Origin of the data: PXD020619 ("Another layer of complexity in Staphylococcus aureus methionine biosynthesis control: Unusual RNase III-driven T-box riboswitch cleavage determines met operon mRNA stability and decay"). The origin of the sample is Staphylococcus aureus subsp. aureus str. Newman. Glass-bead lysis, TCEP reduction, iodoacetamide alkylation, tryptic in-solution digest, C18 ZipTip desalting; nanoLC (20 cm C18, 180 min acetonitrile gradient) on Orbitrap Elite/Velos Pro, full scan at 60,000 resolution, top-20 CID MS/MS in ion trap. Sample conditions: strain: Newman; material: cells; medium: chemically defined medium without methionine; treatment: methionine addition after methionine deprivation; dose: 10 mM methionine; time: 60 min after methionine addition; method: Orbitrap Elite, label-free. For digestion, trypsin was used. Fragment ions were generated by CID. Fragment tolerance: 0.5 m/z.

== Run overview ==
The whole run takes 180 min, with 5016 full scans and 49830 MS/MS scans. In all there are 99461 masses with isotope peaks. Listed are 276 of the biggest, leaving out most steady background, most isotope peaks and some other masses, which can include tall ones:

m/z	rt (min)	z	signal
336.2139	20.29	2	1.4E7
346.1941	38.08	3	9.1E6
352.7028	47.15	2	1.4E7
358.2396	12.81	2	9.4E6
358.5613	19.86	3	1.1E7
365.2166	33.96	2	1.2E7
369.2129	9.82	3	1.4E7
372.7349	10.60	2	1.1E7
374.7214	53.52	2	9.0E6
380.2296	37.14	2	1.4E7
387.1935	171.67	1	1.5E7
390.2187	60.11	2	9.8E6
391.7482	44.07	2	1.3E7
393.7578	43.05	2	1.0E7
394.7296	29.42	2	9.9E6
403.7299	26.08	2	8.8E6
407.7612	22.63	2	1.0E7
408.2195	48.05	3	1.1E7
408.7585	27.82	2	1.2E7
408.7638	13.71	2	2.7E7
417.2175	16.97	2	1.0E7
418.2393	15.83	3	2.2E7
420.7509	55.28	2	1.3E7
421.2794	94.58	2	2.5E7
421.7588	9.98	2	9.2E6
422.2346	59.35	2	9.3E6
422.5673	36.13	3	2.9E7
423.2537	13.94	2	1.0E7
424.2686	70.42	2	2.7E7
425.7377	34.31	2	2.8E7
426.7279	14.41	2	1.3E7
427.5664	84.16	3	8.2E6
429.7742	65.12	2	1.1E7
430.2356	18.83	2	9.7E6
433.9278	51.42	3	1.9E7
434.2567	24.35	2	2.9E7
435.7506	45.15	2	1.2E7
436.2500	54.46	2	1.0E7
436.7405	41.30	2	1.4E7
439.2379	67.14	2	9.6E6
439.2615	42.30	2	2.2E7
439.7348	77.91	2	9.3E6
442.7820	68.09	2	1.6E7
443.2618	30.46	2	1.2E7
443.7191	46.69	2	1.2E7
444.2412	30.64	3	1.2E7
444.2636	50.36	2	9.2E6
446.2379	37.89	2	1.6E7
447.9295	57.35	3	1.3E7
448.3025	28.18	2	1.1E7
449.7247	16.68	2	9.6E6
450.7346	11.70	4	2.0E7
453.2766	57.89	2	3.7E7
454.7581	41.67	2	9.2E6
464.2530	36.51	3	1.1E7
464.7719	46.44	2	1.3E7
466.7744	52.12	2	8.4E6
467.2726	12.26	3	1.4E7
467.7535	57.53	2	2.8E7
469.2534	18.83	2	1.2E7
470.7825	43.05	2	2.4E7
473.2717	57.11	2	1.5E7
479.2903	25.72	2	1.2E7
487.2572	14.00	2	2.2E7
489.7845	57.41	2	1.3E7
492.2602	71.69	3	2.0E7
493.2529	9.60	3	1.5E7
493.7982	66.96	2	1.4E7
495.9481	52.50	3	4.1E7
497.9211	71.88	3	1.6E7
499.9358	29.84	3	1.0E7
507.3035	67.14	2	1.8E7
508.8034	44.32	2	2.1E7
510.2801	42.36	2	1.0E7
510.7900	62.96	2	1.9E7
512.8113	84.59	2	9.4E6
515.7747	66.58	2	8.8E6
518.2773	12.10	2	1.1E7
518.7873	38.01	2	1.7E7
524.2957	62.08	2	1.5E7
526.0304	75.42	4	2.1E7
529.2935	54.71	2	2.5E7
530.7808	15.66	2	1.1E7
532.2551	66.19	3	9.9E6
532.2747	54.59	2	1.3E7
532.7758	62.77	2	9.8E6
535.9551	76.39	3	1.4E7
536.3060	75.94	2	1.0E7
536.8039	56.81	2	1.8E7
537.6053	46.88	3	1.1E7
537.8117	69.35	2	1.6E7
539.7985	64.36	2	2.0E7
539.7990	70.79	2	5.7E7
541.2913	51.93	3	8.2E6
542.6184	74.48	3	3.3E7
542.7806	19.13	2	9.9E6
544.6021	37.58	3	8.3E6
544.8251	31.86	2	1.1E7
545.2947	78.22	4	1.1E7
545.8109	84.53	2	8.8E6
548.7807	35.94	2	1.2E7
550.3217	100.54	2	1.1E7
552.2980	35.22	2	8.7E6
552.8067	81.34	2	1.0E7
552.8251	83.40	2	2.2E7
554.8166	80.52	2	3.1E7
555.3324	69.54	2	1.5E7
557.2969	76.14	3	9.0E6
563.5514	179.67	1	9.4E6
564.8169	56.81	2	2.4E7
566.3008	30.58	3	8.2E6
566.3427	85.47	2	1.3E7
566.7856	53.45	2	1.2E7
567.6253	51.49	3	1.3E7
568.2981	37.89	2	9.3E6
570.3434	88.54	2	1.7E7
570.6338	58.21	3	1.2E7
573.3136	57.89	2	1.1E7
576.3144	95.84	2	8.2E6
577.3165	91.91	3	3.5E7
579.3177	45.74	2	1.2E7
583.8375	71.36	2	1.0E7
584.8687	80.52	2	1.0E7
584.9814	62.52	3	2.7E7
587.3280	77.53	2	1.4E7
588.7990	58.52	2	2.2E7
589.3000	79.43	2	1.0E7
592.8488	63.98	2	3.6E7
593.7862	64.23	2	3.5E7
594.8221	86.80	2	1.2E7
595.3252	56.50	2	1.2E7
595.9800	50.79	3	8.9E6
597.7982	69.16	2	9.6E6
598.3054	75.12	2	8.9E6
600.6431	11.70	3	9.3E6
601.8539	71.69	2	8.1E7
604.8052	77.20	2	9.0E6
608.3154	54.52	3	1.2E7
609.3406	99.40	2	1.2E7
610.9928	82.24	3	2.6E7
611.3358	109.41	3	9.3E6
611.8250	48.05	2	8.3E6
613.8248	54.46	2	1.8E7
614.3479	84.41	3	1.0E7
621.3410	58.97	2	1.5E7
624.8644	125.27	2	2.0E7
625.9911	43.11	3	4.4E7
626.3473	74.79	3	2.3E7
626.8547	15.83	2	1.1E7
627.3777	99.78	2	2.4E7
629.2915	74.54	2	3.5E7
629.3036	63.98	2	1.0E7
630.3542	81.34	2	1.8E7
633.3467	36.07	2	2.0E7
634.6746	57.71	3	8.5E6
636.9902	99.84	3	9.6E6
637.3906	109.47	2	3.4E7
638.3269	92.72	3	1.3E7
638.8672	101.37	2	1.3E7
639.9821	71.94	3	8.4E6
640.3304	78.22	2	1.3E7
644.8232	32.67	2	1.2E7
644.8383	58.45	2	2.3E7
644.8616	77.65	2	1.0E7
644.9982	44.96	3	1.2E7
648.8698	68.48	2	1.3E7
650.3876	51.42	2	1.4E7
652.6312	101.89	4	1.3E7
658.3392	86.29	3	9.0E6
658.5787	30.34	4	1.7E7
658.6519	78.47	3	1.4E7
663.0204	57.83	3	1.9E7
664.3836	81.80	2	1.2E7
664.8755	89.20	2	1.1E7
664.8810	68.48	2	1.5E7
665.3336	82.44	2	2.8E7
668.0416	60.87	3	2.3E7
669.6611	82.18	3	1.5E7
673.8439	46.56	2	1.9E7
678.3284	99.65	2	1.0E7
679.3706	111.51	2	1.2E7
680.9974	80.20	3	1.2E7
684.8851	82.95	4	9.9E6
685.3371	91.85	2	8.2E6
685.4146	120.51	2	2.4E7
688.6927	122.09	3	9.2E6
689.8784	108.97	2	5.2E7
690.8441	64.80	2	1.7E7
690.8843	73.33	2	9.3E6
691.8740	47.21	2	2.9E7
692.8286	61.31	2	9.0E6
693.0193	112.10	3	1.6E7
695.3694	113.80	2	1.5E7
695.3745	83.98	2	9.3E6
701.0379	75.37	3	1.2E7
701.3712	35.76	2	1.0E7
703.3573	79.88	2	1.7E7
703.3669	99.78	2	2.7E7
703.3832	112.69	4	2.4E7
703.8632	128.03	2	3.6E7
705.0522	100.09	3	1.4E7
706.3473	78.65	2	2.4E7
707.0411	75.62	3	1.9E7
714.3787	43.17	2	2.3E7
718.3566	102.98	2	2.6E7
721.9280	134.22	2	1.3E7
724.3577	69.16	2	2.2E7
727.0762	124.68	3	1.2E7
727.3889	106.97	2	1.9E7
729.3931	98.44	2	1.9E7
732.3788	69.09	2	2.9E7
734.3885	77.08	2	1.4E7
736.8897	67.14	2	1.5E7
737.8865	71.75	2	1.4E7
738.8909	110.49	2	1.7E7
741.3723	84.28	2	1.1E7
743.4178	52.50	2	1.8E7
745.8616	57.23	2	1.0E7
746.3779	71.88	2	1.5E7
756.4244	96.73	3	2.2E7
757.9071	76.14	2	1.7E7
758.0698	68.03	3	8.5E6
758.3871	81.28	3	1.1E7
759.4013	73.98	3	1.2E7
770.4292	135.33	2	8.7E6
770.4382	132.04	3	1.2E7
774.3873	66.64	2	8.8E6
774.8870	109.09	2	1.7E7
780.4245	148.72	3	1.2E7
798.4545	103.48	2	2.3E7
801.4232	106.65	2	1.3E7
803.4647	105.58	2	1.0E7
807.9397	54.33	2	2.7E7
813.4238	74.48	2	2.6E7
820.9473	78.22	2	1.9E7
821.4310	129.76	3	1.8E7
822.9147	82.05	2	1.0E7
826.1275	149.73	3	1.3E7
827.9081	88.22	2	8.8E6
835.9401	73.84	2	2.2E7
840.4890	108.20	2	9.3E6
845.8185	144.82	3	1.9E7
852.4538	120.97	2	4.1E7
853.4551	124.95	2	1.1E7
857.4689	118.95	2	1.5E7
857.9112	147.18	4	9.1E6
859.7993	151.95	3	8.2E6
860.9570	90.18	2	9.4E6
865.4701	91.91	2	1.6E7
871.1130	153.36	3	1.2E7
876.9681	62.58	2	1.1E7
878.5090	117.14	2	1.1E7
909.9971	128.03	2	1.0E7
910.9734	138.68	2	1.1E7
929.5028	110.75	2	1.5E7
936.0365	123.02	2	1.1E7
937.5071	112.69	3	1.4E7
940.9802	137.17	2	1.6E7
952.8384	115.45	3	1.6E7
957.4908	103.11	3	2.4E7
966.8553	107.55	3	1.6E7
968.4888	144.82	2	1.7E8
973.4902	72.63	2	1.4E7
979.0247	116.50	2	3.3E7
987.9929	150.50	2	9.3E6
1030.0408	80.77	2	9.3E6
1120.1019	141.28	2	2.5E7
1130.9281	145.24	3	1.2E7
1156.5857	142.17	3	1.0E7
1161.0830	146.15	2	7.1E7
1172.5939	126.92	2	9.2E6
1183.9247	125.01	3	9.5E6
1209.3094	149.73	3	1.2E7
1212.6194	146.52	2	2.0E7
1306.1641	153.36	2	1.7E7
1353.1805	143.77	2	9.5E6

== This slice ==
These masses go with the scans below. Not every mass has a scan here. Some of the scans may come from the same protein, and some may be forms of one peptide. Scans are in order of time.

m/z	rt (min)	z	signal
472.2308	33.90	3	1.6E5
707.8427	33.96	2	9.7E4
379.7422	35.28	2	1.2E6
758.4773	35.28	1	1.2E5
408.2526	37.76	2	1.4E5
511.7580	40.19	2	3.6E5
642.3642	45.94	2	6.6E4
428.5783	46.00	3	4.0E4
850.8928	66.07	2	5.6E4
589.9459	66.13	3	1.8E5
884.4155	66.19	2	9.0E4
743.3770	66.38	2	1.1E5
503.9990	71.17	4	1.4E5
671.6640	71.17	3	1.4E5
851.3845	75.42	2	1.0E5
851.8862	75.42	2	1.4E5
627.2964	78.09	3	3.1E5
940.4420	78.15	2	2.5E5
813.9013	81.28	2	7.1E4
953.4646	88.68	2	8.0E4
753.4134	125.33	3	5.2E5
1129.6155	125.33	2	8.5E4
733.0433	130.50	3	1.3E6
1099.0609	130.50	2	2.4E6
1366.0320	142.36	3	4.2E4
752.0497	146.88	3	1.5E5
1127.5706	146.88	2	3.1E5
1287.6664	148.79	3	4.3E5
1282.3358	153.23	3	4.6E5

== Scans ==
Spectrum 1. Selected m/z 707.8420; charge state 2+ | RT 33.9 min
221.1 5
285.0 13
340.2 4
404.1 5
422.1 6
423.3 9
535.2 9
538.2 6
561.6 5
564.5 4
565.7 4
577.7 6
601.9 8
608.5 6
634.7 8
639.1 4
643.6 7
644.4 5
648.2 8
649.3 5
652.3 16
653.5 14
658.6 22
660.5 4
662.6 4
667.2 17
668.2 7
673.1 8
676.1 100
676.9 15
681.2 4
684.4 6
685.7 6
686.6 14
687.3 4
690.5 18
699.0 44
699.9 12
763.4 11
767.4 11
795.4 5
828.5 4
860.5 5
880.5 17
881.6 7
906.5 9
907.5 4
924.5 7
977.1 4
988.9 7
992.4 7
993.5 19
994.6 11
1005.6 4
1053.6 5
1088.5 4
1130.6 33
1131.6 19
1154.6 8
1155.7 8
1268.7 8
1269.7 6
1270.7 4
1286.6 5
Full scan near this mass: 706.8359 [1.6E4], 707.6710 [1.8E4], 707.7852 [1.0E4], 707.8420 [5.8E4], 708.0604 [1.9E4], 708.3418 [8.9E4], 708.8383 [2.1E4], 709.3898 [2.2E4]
Likeliest peptide: M(+15.99)HHLIDTEQFK
Certainty: 0.99
Matched peaks:
y5: 652.3
y6: 767.4
y7: 880.5
y8: 993.5
y9: 1130.6
b2: 285.0
b3: 422.1
b4: 535.2
b5: 648.2
b6: 763.4
b10: 1268.7
parent-H2O++: 699.0
y7 iso1: 881.6
y8 iso1: 994.6
y9 iso1: 1131.6
b10 iso1: 1269.7

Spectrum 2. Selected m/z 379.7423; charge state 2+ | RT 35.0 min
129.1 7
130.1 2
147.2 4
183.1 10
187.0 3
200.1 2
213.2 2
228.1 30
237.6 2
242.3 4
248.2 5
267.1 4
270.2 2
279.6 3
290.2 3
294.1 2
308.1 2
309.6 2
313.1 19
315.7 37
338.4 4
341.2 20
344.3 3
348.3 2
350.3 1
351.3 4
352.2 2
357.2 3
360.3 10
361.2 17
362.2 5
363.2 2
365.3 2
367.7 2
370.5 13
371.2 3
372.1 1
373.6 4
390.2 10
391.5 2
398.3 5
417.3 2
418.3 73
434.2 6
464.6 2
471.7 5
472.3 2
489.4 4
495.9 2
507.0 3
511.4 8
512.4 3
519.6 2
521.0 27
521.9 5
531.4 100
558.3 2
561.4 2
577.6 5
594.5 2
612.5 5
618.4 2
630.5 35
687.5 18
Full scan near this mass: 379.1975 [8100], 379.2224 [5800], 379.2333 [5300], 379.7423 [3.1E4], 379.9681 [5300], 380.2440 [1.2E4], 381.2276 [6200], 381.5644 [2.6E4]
Likeliest peptide: AGVIGLTK
Certainty: 0.99
Matched peaks:
y1: 147.2
y2: 248.2
y3: 361.2
y4: 418.3
y5: 531.4
y6: 630.5
y6++: 315.7
y7: 687.5
b2: 129.1
b3: 228.1
b4: 341.2
b5: 398.3
b6: 511.4
a3: 200.1
y3 iso1: 362.2
b6 iso1: 512.4

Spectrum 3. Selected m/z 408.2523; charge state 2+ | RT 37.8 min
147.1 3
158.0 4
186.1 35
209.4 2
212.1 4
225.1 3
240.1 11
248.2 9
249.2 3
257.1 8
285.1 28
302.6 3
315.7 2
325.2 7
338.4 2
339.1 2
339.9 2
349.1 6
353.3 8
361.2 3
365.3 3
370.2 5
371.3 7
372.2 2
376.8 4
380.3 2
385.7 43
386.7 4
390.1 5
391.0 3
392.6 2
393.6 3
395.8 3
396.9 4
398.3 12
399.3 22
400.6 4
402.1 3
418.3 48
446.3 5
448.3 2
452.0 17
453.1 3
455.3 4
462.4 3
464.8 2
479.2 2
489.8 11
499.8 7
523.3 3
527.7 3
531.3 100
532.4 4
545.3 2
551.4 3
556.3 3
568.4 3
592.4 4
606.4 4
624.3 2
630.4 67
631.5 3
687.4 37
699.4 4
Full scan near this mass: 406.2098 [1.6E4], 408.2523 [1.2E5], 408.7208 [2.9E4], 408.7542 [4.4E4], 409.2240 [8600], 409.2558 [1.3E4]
Relative to scan 2, the neutral mass is about 57.02 Da heavier. The peaks in common include that scan's y1, y2, y3, y4, y5, y6 and y7. Moved by the same mass: that scan's b2 to 186.1, b3 to 285.1, b4 to 398.3, b5 to 455.3, b6 to 568.4.
Likeliest peptide: (+57.02)-AGVIGLTK
Certainty: 0.75
Other possibilities: other (0.25)
Matched peaks:
y1: 147.1
y2: 248.2
y3: 361.2
y4: 418.3
y5: 531.3
y6: 630.4
y7: 687.4
b2: 186.1
b3: 285.1
b4: 398.3
b5: 455.3
b6: 568.4
a2: 158.0
a3: 257.1
parent-H2O++: 399.3
y5 iso1: 532.4
y6 iso1: 631.5

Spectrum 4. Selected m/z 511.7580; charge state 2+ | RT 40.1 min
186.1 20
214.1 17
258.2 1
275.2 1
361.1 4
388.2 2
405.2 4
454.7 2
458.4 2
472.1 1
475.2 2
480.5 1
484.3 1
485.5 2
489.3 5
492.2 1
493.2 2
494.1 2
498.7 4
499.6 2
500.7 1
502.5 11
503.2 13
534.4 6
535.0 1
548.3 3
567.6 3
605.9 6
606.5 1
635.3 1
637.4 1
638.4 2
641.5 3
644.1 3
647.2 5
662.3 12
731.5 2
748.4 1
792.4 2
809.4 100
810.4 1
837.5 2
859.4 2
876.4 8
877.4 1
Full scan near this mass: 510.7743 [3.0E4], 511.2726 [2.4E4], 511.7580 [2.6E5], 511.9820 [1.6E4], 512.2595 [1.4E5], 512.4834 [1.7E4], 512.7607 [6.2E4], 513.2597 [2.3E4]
Likeliest peptide: (+57.02)-GVFNC(+57.02)IQK
Certainty: 0.80
Other possibilities: other (0.20)
Matched peaks:
y4: 548.3
y5: 662.3
y6: 809.4
y6++: 405.2
b2: 214.1
b3: 361.1
b7: 876.4
a2: 186.1
parent-H2O++: 502.5
y6 iso1: 810.4
b7 iso1: 877.4

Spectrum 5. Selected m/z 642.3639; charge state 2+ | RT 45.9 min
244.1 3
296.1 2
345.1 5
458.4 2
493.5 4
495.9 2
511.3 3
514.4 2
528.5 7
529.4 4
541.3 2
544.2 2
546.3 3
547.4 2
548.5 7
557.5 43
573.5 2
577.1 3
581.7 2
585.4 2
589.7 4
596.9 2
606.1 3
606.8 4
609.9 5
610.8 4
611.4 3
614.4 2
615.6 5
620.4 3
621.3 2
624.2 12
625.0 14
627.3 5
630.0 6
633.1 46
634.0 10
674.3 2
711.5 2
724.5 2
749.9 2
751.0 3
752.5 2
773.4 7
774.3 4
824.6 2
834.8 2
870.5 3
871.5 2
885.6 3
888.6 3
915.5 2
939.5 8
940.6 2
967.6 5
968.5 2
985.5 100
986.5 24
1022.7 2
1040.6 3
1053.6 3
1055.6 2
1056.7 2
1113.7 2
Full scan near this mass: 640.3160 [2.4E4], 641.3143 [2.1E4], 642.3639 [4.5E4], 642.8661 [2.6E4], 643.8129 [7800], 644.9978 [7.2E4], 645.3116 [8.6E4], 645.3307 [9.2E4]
Likeliest peptide: GIKPDVTIDTPK
Certainty: 0.99
Matched peaks:
y2: 244.1
y3: 345.1
y6: 674.3
y7: 773.4
y8: 888.6
y9: 985.5
y10: 1113.7
y10++: 557.5
b5: 511.3
b8: 824.6
b9: 939.5
b10: 1040.6
y8-H2O: 870.5
parent-H2O++: 633.1
y7 iso1: 774.3
y8-H2O iso1: 871.5
b9 iso1: 940.6
y9 iso1: 986.5

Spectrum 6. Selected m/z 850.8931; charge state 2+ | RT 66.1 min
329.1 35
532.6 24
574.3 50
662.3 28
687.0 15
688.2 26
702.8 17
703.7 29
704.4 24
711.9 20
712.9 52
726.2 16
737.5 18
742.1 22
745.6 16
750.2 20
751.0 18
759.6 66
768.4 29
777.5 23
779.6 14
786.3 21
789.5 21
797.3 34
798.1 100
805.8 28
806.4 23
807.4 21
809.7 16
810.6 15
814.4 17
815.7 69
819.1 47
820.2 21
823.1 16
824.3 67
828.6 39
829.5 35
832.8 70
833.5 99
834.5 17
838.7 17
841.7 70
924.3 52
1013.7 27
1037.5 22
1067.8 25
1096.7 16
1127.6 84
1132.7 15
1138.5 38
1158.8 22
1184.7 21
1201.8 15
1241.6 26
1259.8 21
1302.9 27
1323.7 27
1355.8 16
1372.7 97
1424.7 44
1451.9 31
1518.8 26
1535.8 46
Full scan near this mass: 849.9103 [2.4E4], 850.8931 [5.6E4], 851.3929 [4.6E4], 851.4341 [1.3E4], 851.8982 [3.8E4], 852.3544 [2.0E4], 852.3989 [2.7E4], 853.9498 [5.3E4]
Likeliest peptide: YITGQTIHVNGGMYM(+15.99)
Certainty: 0.99
Matched peaks:
y2: 329.1
y5: 574.3
y6: 688.2
y8: 924.3
y9: 1037.5
y10: 1138.5
y12: 1323.7
y12++: 662.3
y13: 1424.7
y13++: 712.9
b7: 777.5
b9: 1013.7
b10: 1127.6
b11: 1184.7
b12: 1241.6
b13: 1372.7
b13++: 687.0
b14: 1535.8
b14++: 768.4
b13-NH3: 1355.8
b14-NH3: 1518.8
parent-H2O++: 841.7

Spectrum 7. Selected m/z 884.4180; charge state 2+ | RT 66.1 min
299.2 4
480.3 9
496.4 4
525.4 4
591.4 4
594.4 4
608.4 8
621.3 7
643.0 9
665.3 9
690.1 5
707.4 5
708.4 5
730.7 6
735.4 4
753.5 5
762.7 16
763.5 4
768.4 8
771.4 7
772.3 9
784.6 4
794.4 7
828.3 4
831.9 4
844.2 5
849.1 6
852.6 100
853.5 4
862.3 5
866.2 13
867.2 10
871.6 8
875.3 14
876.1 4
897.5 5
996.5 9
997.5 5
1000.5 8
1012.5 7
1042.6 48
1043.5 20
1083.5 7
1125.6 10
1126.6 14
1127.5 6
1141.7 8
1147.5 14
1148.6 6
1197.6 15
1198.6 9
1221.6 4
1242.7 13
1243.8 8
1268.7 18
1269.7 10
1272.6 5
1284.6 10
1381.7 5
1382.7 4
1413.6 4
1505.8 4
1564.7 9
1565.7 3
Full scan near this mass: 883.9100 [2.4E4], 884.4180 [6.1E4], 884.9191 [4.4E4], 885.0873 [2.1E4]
Likeliest peptide: LLQEHFEVEM(+15.99)YEGK
Certainty: 0.99
Matched peaks:
y6: 772.3
y8: 1000.5
y9: 1147.5
y10: 1284.6
y10++: 643.0
y11: 1413.6
y11++: 707.4
y12++: 771.4
b5: 621.3
b6: 768.4
b7: 897.5
b8: 996.5
b9: 1125.6
b10: 1272.6
b12: 1564.7
parent-H2O++: 875.3
b8 iso1: 997.5
y9 iso1: 1148.6
b12 iso1: 1565.7

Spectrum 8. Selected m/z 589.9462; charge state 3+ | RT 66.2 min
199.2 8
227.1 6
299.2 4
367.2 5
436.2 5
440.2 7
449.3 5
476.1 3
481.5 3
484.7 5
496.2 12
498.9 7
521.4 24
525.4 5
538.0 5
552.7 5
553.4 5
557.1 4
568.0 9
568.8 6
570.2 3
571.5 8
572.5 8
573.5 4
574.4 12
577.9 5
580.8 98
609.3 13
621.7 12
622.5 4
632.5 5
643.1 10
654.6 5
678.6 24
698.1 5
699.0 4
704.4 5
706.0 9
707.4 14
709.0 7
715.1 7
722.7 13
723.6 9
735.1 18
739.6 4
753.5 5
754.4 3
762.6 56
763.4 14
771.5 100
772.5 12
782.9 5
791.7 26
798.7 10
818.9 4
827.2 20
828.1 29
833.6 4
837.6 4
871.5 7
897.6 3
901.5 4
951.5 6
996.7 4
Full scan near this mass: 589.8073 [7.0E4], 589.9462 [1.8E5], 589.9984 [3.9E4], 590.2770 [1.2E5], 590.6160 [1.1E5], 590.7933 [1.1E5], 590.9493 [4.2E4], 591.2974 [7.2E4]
Same neutral mass as scan 7, in a different charge state and at about the same time. Shared peaks include scan 7's b7, b8, y11++ and y12++.
Likeliest peptide: LLQEHFEVEM(+15.99)YEGK
Certainty: 0.99
Matched peaks:
y4: 496.2
y7: 871.5
y7++: 436.2
y9++: 574.4
y11++: 707.4
y12++: 771.5
y13++: 828.1
b2: 227.1
b7: 897.6
b7++: 449.3
b8: 996.7
b8++: 498.9
b12++: 782.9
y12-H2O++: 762.6
a2: 199.2
y10++ or y5: 643.1

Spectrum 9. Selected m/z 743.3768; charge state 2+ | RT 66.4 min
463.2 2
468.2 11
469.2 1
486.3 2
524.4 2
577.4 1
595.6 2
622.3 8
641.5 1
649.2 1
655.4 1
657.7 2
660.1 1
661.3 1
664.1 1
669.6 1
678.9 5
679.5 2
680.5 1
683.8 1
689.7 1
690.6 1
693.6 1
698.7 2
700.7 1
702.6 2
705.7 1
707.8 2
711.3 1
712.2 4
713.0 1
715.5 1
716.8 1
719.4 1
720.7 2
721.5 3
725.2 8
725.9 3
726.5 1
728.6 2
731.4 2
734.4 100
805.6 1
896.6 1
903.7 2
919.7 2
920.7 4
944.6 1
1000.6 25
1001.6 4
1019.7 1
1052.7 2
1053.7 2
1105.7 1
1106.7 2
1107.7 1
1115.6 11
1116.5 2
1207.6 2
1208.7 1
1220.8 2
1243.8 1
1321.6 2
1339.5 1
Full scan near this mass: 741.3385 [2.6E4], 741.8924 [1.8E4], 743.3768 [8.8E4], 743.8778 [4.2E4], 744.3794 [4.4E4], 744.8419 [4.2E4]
Likeliest peptide: ELKDPYSEYLTK
Certainty: 0.99
Matched peaks:
y8: 1000.6
y9: 1115.6
y10++: 622.3
y11++: 678.9
b4: 486.3
b4-H2O: 468.2
parent-H2O++: 734.4
y8 iso1: 1001.6
y9 iso1: 1116.5

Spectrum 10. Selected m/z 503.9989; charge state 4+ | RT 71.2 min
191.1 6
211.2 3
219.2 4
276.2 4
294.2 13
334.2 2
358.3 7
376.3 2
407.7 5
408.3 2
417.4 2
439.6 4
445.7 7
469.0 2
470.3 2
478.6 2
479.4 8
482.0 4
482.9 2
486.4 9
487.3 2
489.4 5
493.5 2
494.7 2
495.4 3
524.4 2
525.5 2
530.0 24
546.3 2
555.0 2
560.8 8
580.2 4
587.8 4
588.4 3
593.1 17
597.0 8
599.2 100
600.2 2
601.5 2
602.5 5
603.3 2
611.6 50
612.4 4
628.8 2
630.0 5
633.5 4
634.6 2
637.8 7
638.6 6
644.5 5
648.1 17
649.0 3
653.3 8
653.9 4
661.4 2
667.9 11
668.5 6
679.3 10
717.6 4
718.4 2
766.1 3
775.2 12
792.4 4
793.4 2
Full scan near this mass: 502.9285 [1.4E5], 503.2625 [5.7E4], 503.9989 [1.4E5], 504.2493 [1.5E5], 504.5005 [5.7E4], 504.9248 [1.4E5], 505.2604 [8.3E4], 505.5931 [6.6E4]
Likeliest peptide: AFDMDVLYTGPNRKEEK
Certainty: 0.99
Matched peaks:
y2: 276.2
y8++: 479.4
y9++: 530.0
y10++: 611.6
y11++: 667.9
y13++: 775.2
y15+++: 599.2
y16+++: 648.1
b2: 219.2
b5: 580.2
b6: 679.3
b7: 792.4
y15-H2O+++: 593.1
b11-H2O++: 597.0
a2: 191.1
b7 iso1: 793.4

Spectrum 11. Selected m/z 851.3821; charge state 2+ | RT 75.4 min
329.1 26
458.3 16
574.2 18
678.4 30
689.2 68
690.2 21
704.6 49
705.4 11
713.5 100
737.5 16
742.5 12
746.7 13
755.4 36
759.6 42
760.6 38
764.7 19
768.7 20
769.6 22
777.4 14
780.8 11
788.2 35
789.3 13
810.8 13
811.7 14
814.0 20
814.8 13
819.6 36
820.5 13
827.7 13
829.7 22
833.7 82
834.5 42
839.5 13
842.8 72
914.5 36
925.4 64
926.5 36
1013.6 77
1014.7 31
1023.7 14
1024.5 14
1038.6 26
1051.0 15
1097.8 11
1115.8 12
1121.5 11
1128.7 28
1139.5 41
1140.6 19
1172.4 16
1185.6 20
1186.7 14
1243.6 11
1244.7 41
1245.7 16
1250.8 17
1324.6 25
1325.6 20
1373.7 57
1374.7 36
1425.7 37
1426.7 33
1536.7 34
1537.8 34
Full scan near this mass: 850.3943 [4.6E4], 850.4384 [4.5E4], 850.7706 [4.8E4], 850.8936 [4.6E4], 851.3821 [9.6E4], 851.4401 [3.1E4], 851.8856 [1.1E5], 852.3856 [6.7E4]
Relative to scan 6, this peptide measures about 0.98 Da heavier. Shared peaks include scan 6's b7, b9, y2 and y5.
Likeliest peptide: YITGQTIHVN(+0.98)GGMYM(+15.99)
Certainty: 0.99
Matched peaks:
y2: 329.1
y5: 574.2
y6: 689.2
y7: 788.2
y8: 925.4
y9: 1038.6
y10: 1139.5
y12: 1324.6
y13: 1425.7
y13++: 713.5
b7: 777.4
b8: 914.5
b9: 1013.6
b10: 1128.7
b11: 1185.6
b13: 1373.7
b14: 1536.7
y10-H2O: 1121.5
parent-H2O++: 842.8
y6 iso1: 690.2
y7 iso1: 789.3
y8 iso1: 926.5
b9 iso1: 1014.7
y10 iso1: 1140.6
b11 iso1: 1186.7
y12 iso1: 1325.6
b13 iso1: 1374.7
y13 iso1: 1426.7
b14 iso1: 1537.8

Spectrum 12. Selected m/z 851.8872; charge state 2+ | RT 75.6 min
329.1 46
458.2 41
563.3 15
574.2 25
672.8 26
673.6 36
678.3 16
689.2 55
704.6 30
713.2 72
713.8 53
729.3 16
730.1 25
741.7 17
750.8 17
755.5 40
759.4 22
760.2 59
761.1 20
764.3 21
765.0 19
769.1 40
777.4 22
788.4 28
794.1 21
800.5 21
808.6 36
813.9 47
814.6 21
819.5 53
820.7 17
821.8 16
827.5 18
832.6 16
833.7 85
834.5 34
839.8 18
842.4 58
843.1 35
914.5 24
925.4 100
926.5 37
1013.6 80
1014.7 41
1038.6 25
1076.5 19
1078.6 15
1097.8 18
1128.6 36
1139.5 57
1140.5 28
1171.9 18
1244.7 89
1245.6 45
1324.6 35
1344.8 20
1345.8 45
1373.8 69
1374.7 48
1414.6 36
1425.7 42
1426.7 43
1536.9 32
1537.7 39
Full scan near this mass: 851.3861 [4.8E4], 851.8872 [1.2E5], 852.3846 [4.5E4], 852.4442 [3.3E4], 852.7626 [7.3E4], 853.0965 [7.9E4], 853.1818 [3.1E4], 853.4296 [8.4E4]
Likeliest peptide: YITGQTIHVN(+0.98)GGMYM(+15.99) isolated at M+1
Certainty: 0.90
Matched peaks:
y2: 329.1
y5: 574.2
y6: 689.2
y7: 788.4
y8: 925.4
y9: 1038.6
y10: 1139.5
y12: 1324.6
y13: 1425.7
y13++: 713.2
b5: 563.3
b7: 777.4
b8: 914.5
b9: 1013.6
b10: 1128.6
b13: 1373.8
b14: 1536.9
b14++: 769.1
b7-H2O: 759.4
parent-H2O++: 842.4
y8 iso1: 926.5
b9 iso1: 1014.7
y10 iso1: 1140.5
b13 iso1: 1374.7
y13 iso1: 1426.7

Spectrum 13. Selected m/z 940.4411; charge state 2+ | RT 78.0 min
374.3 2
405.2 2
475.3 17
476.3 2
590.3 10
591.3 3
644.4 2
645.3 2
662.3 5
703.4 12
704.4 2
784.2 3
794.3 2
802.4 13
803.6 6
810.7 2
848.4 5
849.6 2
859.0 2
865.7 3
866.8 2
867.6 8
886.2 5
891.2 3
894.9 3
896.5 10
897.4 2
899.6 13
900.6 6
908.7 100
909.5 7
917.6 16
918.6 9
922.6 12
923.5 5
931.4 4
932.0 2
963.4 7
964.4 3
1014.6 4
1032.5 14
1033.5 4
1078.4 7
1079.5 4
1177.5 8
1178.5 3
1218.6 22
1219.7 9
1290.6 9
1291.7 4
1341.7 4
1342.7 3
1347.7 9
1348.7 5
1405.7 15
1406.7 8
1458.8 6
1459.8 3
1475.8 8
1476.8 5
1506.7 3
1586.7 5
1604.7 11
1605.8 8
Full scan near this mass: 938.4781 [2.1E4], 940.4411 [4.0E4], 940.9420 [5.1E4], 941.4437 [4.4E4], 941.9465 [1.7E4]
Likeliest peptide: M(+15.99)KEQEWDDVIDTNLK
Certainty: 0.99
Matched peaks:
y3: 374.3
y4: 475.3
y5: 590.3
y6: 703.4
y7: 802.4
y8: 917.6
y9: 1032.5
y10: 1218.6
y11: 1347.7
y12: 1475.8
y13: 1604.7
b3: 405.2
b5: 662.3
b6: 848.4
b7: 963.4
b8: 1078.4
b9: 1177.5
b10: 1290.6
b11: 1405.7
b12: 1506.7
y9-H2O: 1014.6
y12-NH3: 1458.8
y13-H2O: 1586.7
b5-H2O: 644.4
b5-NH3: 645.3
y4 iso1: 476.3
y5 iso1: 591.3
y6 iso1: 704.4
y7 iso1: 803.6
y8 iso1: 918.6
b7 iso1: 964.4
y9 iso1: 1033.5
b8 iso1: 1079.5
b9 iso1: 1178.5
y10 iso1: 1219.7
b10 iso1: 1291.7
y11 iso1: 1348.7
b11 iso1: 1406.7
y12-NH3 iso1: 1459.8
y12 iso1: 1476.8
y13 iso1: 1605.8

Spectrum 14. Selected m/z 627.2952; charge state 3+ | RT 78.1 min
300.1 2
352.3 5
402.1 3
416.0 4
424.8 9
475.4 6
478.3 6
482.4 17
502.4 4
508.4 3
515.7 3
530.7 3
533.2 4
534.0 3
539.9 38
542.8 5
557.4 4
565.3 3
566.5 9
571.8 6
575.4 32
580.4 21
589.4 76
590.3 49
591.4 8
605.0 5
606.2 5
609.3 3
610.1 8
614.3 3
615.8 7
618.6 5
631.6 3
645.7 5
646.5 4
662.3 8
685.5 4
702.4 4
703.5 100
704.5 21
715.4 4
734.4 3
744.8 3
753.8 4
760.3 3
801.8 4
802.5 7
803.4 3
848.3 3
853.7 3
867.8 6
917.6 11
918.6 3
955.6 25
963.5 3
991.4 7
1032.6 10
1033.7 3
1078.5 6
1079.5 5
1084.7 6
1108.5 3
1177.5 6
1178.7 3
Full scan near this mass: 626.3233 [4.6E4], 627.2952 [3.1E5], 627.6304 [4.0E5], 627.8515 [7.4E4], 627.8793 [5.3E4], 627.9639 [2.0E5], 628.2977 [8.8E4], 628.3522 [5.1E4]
Same neutral mass as scan 13, in a different charge state and at about the same time. The peaks in common include scan 13's b8, b9, y4, y5, y6, y7, y8 and y9.
Likeliest peptide: M(+15.99)KEQEWDDVIDTNLK
Certainty: 0.99
Matched peaks:
y4: 475.4
y5: 590.3
y6: 703.5
y7: 802.5
y8: 917.6
y9: 1032.6
y10++: 610.1
b4: 533.2
b5: 662.3
b6++: 424.8
b7: 963.5
b7++: 482.4
b8: 1078.5
b8++: 539.9
b9: 1177.5
b9++: 589.4
y6-H2O: 685.5
b9-H2O++: 580.4
y5 iso1: 591.4
y6 iso1: 704.5
y7 iso1: 803.4
y8 iso1: 918.6
y9 iso1: 1033.7
b8 iso1: 1079.5

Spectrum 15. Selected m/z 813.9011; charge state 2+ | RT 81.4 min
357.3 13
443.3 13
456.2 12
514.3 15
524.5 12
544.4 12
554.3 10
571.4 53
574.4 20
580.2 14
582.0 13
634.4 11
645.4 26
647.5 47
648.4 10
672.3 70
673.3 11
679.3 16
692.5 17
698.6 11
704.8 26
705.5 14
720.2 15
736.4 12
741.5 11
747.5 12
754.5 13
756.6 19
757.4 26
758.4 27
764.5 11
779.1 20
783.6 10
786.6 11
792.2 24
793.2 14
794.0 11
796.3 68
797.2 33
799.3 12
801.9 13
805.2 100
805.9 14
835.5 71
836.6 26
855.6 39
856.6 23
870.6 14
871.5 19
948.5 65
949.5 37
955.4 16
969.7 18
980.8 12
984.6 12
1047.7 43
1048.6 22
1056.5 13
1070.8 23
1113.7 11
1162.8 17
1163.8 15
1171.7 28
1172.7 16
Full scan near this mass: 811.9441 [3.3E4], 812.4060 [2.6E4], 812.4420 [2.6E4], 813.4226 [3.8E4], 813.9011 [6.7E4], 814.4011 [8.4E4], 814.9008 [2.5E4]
Compared with scan 10, this peptide measures about 386.18 Da lighter. The peaks in common include scan 10's b5, b6 and b7. Moved by the same mass, divided by the ion's charge: scan 10's y13++ to 582.0 (y10++ here).
Likeliest peptide: AFDMDVLYTGPNRK
Certainty: 0.99
Matched peaks:
y4: 514.3
y5: 571.4
y6: 672.3
y7: 835.5
y8: 948.5
y9: 1047.7
y9++: 524.5
y10: 1162.8
y10++: 582.0
y11++: 647.5
b5: 580.2
b6: 679.3
b7: 792.2
b8: 955.4
b9: 1056.5
y5-NH3: 554.3
parent-H2O++: 805.2
y6 iso1: 673.3
b7 iso1: 793.2
y7 iso1: 836.6
y8 iso1: 949.5
y9 iso1: 1048.6
y10 iso1: 1163.8

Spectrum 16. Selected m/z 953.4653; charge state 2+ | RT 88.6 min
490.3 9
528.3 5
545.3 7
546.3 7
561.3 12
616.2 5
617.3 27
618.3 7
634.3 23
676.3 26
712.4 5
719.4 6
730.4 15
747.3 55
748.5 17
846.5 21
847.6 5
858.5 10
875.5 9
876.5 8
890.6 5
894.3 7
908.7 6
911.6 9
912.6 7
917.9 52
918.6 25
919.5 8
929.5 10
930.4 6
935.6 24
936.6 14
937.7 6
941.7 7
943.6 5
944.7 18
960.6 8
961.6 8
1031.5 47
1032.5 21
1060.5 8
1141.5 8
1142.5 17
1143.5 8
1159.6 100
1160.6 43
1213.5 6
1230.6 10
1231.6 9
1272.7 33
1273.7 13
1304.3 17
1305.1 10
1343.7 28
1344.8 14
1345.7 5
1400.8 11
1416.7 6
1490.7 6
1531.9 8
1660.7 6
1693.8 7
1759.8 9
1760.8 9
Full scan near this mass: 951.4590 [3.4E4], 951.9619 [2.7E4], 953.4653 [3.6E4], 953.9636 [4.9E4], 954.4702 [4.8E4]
Likeliest peptide: (+57.02)-GVDSFAIQANVADADEVK
Certainty: 0.55
Other possibilities: GVD(+57.02)SFAIQANVADADEVK (0.10); other (0.35)
Matched peaks under the best match:
y4: 490.3
y5: 561.3
y6: 676.3
y8: 846.5
y9: 960.6
y10: 1031.5
y11: 1159.6
y12: 1272.7
y13: 1343.7
y14: 1490.7
b6: 634.3
b8: 875.5
b10: 1060.5
b12: 1230.6
b14: 1416.7
b15: 1531.9
b16: 1660.7
b17: 1759.8
y9-NH3: 943.6
b5-H2O: 545.3
b6-H2O: 616.2
b6-NH3: 617.3
b8-NH3: 858.5
b9-NH3: 929.5
b12-NH3: 1213.5
a7: 719.4
y7-NH3 or b7-NH3: 730.4
y7 or b7: 747.3
b11-NH3 or y11-NH3: 1142.5
parent-H2O++: 944.7
b6-NH3 iso1: 618.3
y8 iso1: 847.6
b9-NH3 iso1: 930.4
y10 iso1: 1032.5
y11 iso1: 1160.6
b12 iso1: 1231.6
y12 iso1: 1273.7
y13 iso1: 1344.8
b17 iso1: 1760.8

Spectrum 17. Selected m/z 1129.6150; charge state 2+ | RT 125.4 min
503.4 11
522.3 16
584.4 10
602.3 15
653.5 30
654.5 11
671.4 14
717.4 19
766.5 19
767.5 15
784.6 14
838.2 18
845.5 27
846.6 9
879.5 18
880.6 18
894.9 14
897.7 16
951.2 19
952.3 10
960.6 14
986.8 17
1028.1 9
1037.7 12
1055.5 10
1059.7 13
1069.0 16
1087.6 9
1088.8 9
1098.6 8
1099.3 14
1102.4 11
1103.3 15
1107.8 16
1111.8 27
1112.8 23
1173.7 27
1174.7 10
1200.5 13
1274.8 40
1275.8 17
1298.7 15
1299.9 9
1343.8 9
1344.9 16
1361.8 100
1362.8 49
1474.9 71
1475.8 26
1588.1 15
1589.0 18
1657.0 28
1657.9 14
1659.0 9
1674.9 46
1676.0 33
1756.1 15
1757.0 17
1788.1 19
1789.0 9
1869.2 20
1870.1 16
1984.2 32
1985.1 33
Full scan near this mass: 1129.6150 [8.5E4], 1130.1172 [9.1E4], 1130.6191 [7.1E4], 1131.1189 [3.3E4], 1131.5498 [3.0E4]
Likeliest peptide: NATALISLLSTNVDKDVIDAGK
Certainty: 0.99
Matched peaks:
y5: 503.4
y6: 602.3
y7: 717.4
y8: 845.5
y9: 960.6
y10: 1059.7
y11: 1173.7
y12: 1274.8
y13: 1361.8
y14: 1474.9
y15: 1588.1
y16: 1674.9
y16++: 838.2
y17: 1788.1
y17++: 894.9
y18++: 951.2
y19++: 986.8
b6: 584.4
b7: 671.4
b8: 784.6
b9: 897.7
b13: 1298.7
b16: 1657.0
b17: 1756.1
b18: 1869.2
b19: 1984.2
y13-H2O: 1343.8
b7-H2O: 653.5
b8-H2O: 766.5
y8 iso1: 846.6
y11 iso1: 1174.7
y12 iso1: 1275.8
b13 iso1: 1299.9
y13 iso1: 1362.8
y14 iso1: 1475.8
y16 iso1: 1676.0
b17 iso1: 1757.0
y17 iso1: 1789.0
b18 iso1: 1870.1
b19 iso1: 1985.1

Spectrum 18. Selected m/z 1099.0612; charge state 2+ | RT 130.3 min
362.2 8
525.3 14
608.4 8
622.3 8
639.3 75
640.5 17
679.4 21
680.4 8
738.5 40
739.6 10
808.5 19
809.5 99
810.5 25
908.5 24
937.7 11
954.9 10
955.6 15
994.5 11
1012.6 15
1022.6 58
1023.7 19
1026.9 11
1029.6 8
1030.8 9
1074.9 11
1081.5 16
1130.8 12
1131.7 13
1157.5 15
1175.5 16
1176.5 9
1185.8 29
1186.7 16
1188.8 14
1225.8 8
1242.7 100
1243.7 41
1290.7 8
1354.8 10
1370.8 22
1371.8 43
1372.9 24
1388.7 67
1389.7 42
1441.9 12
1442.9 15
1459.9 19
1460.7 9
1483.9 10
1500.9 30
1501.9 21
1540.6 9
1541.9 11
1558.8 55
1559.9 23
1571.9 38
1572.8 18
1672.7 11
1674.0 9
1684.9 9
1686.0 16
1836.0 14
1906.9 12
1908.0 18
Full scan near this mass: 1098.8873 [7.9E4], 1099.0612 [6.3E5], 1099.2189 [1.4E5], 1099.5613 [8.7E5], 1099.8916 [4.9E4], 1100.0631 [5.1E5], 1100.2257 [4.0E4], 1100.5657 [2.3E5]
Likeliest peptide: SIALQLAEEGYNVAVNYAGSK
Certainty: 0.99
Matched peaks:
y4: 362.2
y5: 525.3
y6: 639.3
y7: 738.5
y8: 809.5
y9: 908.5
y10: 1022.6
y11: 1185.8
y12: 1242.7
y13: 1371.8
y14: 1500.9
y15: 1571.9
y16: 1684.9
b9: 955.6
b10: 1012.6
b11: 1175.5
b13: 1388.7
b14: 1459.9
b15: 1558.8
b16: 1672.7
b17: 1836.0
b18: 1906.9
y12-NH3: 1225.8
y18-H2O: 1908.0
b6-H2O: 608.4
b7-H2O: 679.4
b8-H2O: 808.5
b9-H2O: 937.7
b10-H2O: 994.5
b13-H2O: 1370.8
b14-H2O: 1441.9
b14-NH3: 1442.9
b15-NH3: 1541.9
y6 iso1: 640.5
y7 iso1: 739.6
y8 iso1: 810.5
y10 iso1: 1023.7
b11 iso1: 1176.5
y11 iso1: 1186.7
y12 iso1: 1243.7
y13 iso1: 1372.9
b13 iso1: 1389.7
b14 iso1: 1460.7
y14 iso1: 1501.9
b15 iso1: 1559.9
y15 iso1: 1572.8

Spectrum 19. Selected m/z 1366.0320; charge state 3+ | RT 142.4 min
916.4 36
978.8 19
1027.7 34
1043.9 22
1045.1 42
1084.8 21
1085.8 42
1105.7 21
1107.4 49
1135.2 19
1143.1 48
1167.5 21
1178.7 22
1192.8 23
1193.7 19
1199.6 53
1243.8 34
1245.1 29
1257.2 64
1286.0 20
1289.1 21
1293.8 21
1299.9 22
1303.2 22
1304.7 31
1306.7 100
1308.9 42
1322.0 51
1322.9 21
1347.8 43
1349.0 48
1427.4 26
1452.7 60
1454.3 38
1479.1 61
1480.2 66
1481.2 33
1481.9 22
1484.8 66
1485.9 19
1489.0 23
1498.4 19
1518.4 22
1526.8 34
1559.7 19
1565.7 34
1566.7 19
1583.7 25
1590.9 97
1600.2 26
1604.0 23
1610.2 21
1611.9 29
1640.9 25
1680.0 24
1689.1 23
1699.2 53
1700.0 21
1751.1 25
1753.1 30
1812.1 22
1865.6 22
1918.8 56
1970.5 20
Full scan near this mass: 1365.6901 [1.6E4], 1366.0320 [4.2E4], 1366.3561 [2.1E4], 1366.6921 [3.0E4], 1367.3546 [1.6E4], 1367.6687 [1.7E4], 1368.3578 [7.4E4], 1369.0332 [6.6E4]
Likeliest peptide: GPIVHEQALVQALKDN(+0.98)EIEGAALDVYEFEPDITDDLK
Certainty: 0.70
Other possibilities: GPIVHEQALVQ(+0.98)ALKDNEIEGAALDVYEFEPDITDDLK (0.15); other (0.15)
Matched peaks under the best match:
y8: 916.4
y10: 1192.8
y11: 1322.0
y12: 1484.8
y13: 1583.7
y14: 1699.2
y15: 1812.1
y25++: 1427.4
y33++: 1865.6
b12: 1243.8
b15: 1600.2
b19++: 1043.9
b22++: 1143.1
b23++: 1199.6
b24++: 1257.2
b27++: 1452.7
b29++: 1590.9
y23++ or b25++: 1306.7
y10 iso1: 1193.7
y11 iso1: 1322.9
y12 iso1: 1485.9
y14 iso1: 1700.0

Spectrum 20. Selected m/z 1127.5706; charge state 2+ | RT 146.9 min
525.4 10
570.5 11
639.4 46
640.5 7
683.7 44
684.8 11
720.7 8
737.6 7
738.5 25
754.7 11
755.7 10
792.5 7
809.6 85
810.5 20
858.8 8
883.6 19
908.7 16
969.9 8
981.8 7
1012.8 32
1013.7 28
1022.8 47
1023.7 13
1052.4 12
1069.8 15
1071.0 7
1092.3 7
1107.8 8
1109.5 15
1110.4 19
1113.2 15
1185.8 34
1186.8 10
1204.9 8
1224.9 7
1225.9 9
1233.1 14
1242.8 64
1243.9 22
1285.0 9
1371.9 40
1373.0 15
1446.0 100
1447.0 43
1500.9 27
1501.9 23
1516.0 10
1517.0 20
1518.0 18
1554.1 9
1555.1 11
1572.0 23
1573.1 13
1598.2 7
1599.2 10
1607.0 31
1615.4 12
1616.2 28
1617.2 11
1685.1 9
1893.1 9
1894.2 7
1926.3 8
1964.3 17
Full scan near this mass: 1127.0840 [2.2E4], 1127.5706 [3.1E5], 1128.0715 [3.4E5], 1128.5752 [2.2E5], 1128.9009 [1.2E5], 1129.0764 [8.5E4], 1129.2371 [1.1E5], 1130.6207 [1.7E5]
Relative to scan 18, this peptide measures about 57.02 Da heavier. The peaks in common include scan 18's y9, y10, y11, y12, y13, y14, y15 and y16. Shifted by that mass: that scan's b9 to 1012.8, b10 to 1069.8, b13 to 1446.0, b14 to 1517.0, b17 to 1893.1.
Likeliest peptide: (+57.02)-SIALQLAEEGYNVAVNYAGSK
Certainty: 0.70
Other possibilities: other (0.30)
Matched peaks:
y5: 525.4
y6: 639.4
y7: 738.5
y8: 809.6
y9: 908.7
y10: 1022.8
y11: 1185.8
y12: 1242.8
y13: 1371.9
y14: 1500.9
y15: 1572.0
y16: 1685.1
y18: 1926.3
b5: 570.5
b6: 683.7
b7: 754.7
b8: 883.6
b9: 1012.8
b10: 1069.8
b13: 1446.0
b14: 1517.0
b17: 1893.1
b18: 1964.3
y7-H2O: 720.7
y8-NH3: 792.5
y12-H2O: 1224.9
b7-NH3: 737.6
y6 iso1: 640.5
b6 iso1: 684.8
y8 iso1: 810.5
y10 iso1: 1023.7
b10 iso1: 1071.0
y11 iso1: 1186.8
y12 iso1: 1243.9
y13 iso1: 1373.0
b13 iso1: 1447.0
y14 iso1: 1501.9
b14 iso1: 1518.0
y15 iso1: 1573.1
b17 iso1: 1894.2

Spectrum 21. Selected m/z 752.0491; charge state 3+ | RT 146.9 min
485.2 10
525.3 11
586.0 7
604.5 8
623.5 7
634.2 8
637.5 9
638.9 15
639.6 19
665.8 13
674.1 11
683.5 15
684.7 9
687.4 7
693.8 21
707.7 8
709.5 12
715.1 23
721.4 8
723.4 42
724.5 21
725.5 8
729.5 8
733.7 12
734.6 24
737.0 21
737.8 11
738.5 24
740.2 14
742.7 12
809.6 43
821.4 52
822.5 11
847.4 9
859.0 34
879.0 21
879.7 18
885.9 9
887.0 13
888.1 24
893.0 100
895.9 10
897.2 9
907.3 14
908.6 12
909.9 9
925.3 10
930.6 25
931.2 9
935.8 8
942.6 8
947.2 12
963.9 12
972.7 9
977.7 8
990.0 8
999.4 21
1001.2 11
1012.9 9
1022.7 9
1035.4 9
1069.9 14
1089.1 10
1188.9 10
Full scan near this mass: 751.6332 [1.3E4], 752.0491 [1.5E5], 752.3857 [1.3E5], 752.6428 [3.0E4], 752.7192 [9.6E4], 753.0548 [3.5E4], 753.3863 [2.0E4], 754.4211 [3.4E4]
Compared with scan 18, this peptide measures about 57.02 Da heavier. Shared peaks include scan 18's y5, y6, y7, y8, y9 and y10. Shifted by that mass: that scan's b10 to 1069.9.
Likeliest peptide: (+57.02)-SIALQLAEEGYNVAVNYAGSK
Certainty: 0.65
Other possibilities: other (0.35)
Matched peaks:
y5: 525.3
y6: 639.6
y7: 738.5
y8: 809.6
y9: 908.6
y10: 1022.7
y17++: 907.3
y18++: 963.9
y19++: 999.4
b6: 683.5
b10: 1069.9
b12++: 674.1
b13++: 723.4
b17++: 947.2

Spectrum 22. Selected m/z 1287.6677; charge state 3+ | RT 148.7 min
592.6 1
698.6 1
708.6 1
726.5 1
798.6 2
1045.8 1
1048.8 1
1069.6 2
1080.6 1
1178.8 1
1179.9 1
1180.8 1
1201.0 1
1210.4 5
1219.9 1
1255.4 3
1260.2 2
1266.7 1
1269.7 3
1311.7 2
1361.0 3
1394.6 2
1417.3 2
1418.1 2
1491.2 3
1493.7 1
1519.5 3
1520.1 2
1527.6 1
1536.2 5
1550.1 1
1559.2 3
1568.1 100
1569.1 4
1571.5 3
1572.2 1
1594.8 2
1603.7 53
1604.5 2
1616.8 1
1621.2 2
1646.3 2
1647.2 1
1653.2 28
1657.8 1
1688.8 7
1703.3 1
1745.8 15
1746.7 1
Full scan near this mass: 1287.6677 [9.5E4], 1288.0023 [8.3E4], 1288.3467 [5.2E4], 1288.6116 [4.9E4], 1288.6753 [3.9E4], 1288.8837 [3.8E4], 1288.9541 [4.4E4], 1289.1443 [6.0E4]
Likeliest peptide: GITVNAVAPGFIVSDMTDALSDELKEQ(+0.98)M(+15.99)LTQIPLAR
Certainty: 0.35
Other possibilities: GITVNAVAPGFIVSDMTDALSDELKEQM(+15.99)LTQ(+0.98)IPLAR (0.35); GITVNAVAPGFIVSDMTDALSDELKEQM(+15.99)LTQIPLAR isolated at M+1 (0.10); GITVNAVAPGFIVSDM(+15.99)TDALSDELKEQMLTQIPLAR isolated at M+1 (0.10)
Matched peaks under the best match:
y23++: 1311.7
y24++: 1361.0
y25++: 1418.1
y26++: 1491.2
y27++: 1520.1
y28++: 1568.1
y29++: 1603.7
y30++: 1653.2
y31++: 1688.8
y32++: 1745.8
y28-H2O++: 1559.2
y29-H2O++: 1594.8

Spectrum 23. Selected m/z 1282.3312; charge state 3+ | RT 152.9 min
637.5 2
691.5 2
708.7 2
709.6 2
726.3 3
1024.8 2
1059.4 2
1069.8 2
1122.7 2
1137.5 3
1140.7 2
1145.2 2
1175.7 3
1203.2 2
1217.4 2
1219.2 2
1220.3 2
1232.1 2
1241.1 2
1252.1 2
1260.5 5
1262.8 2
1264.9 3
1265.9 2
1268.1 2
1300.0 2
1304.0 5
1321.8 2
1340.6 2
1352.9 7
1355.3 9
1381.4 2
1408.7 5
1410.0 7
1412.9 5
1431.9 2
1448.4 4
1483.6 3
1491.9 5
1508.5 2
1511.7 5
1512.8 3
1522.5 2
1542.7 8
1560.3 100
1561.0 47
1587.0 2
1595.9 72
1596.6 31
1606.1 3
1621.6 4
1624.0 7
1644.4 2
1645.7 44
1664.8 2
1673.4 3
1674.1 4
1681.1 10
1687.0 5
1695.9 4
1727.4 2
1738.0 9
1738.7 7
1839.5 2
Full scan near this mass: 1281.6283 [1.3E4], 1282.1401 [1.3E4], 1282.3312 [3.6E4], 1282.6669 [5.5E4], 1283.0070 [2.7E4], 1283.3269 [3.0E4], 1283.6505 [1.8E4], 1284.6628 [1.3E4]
Likeliest peptide: GITVNAVAPGFIVSDMTDALSDELKEQ(+0.98)MLTQIPLAR
Certainty: 0.35
Other possibilities: GITVNAVAPGFIVSDMTDALSDELKEQMLTQ(+0.98)IPLAR (0.35); other (0.30)
Matched peaks under the best match:
y25++: 1410.0
y26++: 1483.6
y27++: 1511.7
y28++: 1560.3
y29++: 1595.9
y30++: 1645.7
y31++: 1681.1
y32++: 1738.0
b8: 726.3
b12: 1140.7
b7-H2O: 637.5
b12-H2O: 1122.7

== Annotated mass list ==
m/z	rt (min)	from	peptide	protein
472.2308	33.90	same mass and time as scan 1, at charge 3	M(+15.99)HHLIDTEQFK	SAV2305
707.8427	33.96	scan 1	M(+15.99)HHLIDTEQFK	SAV2305
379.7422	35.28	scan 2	AGVIGLTK	fabG
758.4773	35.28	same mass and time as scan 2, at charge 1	AGVIGLTK	fabG
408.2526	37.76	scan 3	(+57.02)-AGVIGLTK (uncertain)	fabG, if the peptide is right
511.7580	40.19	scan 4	(+57.02)-GVFNC(+57.02)IQK (uncertain)	fabG, if the peptide is right
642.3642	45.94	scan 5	GIKPDVTIDTPK	SAV1420
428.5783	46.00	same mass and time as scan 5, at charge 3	GIKPDVTIDTPK	SAV1420
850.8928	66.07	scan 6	YITGQTIHVNGGMYM(+15.99)	fabG
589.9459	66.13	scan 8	LLQEHFEVEM(+15.99)YEGK	SAV2305
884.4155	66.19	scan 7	LLQEHFEVEM(+15.99)YEGK	SAV2305
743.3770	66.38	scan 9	ELKDPYSEYLTK	SAV1420
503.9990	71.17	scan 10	AFDMDVLYTGPNRKEEK	SAV2305
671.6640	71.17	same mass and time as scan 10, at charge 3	AFDMDVLYTGPNRKEEK	SAV2305
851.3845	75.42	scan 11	YITGQTIHVN(+0.98)GGMYM(+15.99)	fabG
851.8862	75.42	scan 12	YITGQTIHVN(+0.98)GGMYM(+15.99) isolated at M+1	fabG
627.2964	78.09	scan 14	M(+15.99)KEQEWDDVIDTNLK	fabG
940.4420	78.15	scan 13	M(+15.99)KEQEWDDVIDTNLK	fabG
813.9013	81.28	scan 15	AFDMDVLYTGPNRK	SAV2305
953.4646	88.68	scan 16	(+57.02)-GVDSFAIQANVADADEVK (uncertain)	fabG, if the peptide is right
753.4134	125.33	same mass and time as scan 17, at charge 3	NATALISLLSTNVDKDVIDAGK	SAV2305
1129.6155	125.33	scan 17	NATALISLLSTNVDKDVIDAGK	SAV2305
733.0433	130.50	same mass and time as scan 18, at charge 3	SIALQLAEEGYNVAVNYAGSK	fabG
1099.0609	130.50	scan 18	SIALQLAEEGYNVAVNYAGSK	fabG
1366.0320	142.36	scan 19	GPIVHEQALVQALKDN(+0.98)EIEGAALDVYEFEPDITDDLK (uncertain)	SAV2305
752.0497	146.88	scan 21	(+57.02)-SIALQLAEEGYNVAVNYAGSK (uncertain)	fabG, if the peptide is right
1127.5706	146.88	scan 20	(+57.02)-SIALQLAEEGYNVAVNYAGSK (uncertain)	fabG, if the peptide is right
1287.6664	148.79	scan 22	GITVNAVAPGFIVSDMTDALSDELKEQ(+0.98)M(+15.99)LTQIPLAR (modification uncertain)	fabG
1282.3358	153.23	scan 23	GITVNAVAPGFIVSDMTDALSDELKEQ(+0.98)MLTQIPLAR (only a guess)	fabG, if the peptide is right

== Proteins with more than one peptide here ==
- Scans 1, 7, 8, 10, 15, 17 and 19: 6 peptides of Putative 2-hydroxyacid dehydrogenase SAV2305 (SAV2305, Q99RW8). These scans cover residues 17-30, 44-65, 166-182, 213-223 and 237-273 of its 317 residues.
- Scans 2, 6, 11, 12, 13, 14, 18 and 22: 5 peptides of 3-oxoacyl-[acyl-carrier-protein] reductase FabG (fabG, P0A0H9). These scans cover residues 19-39, 101-115, 159-166, 176-211 and 232-246 of its 246 residues. Scans 3, 4, 16, 20, 21 and 23 may belong here too.
- Scans 5 and 9: 2 peptides of Probable CtpA-like serine protease (SAV1420, Q99U67). These scans cover residues 110-121 and 388-399 of its 496 residues.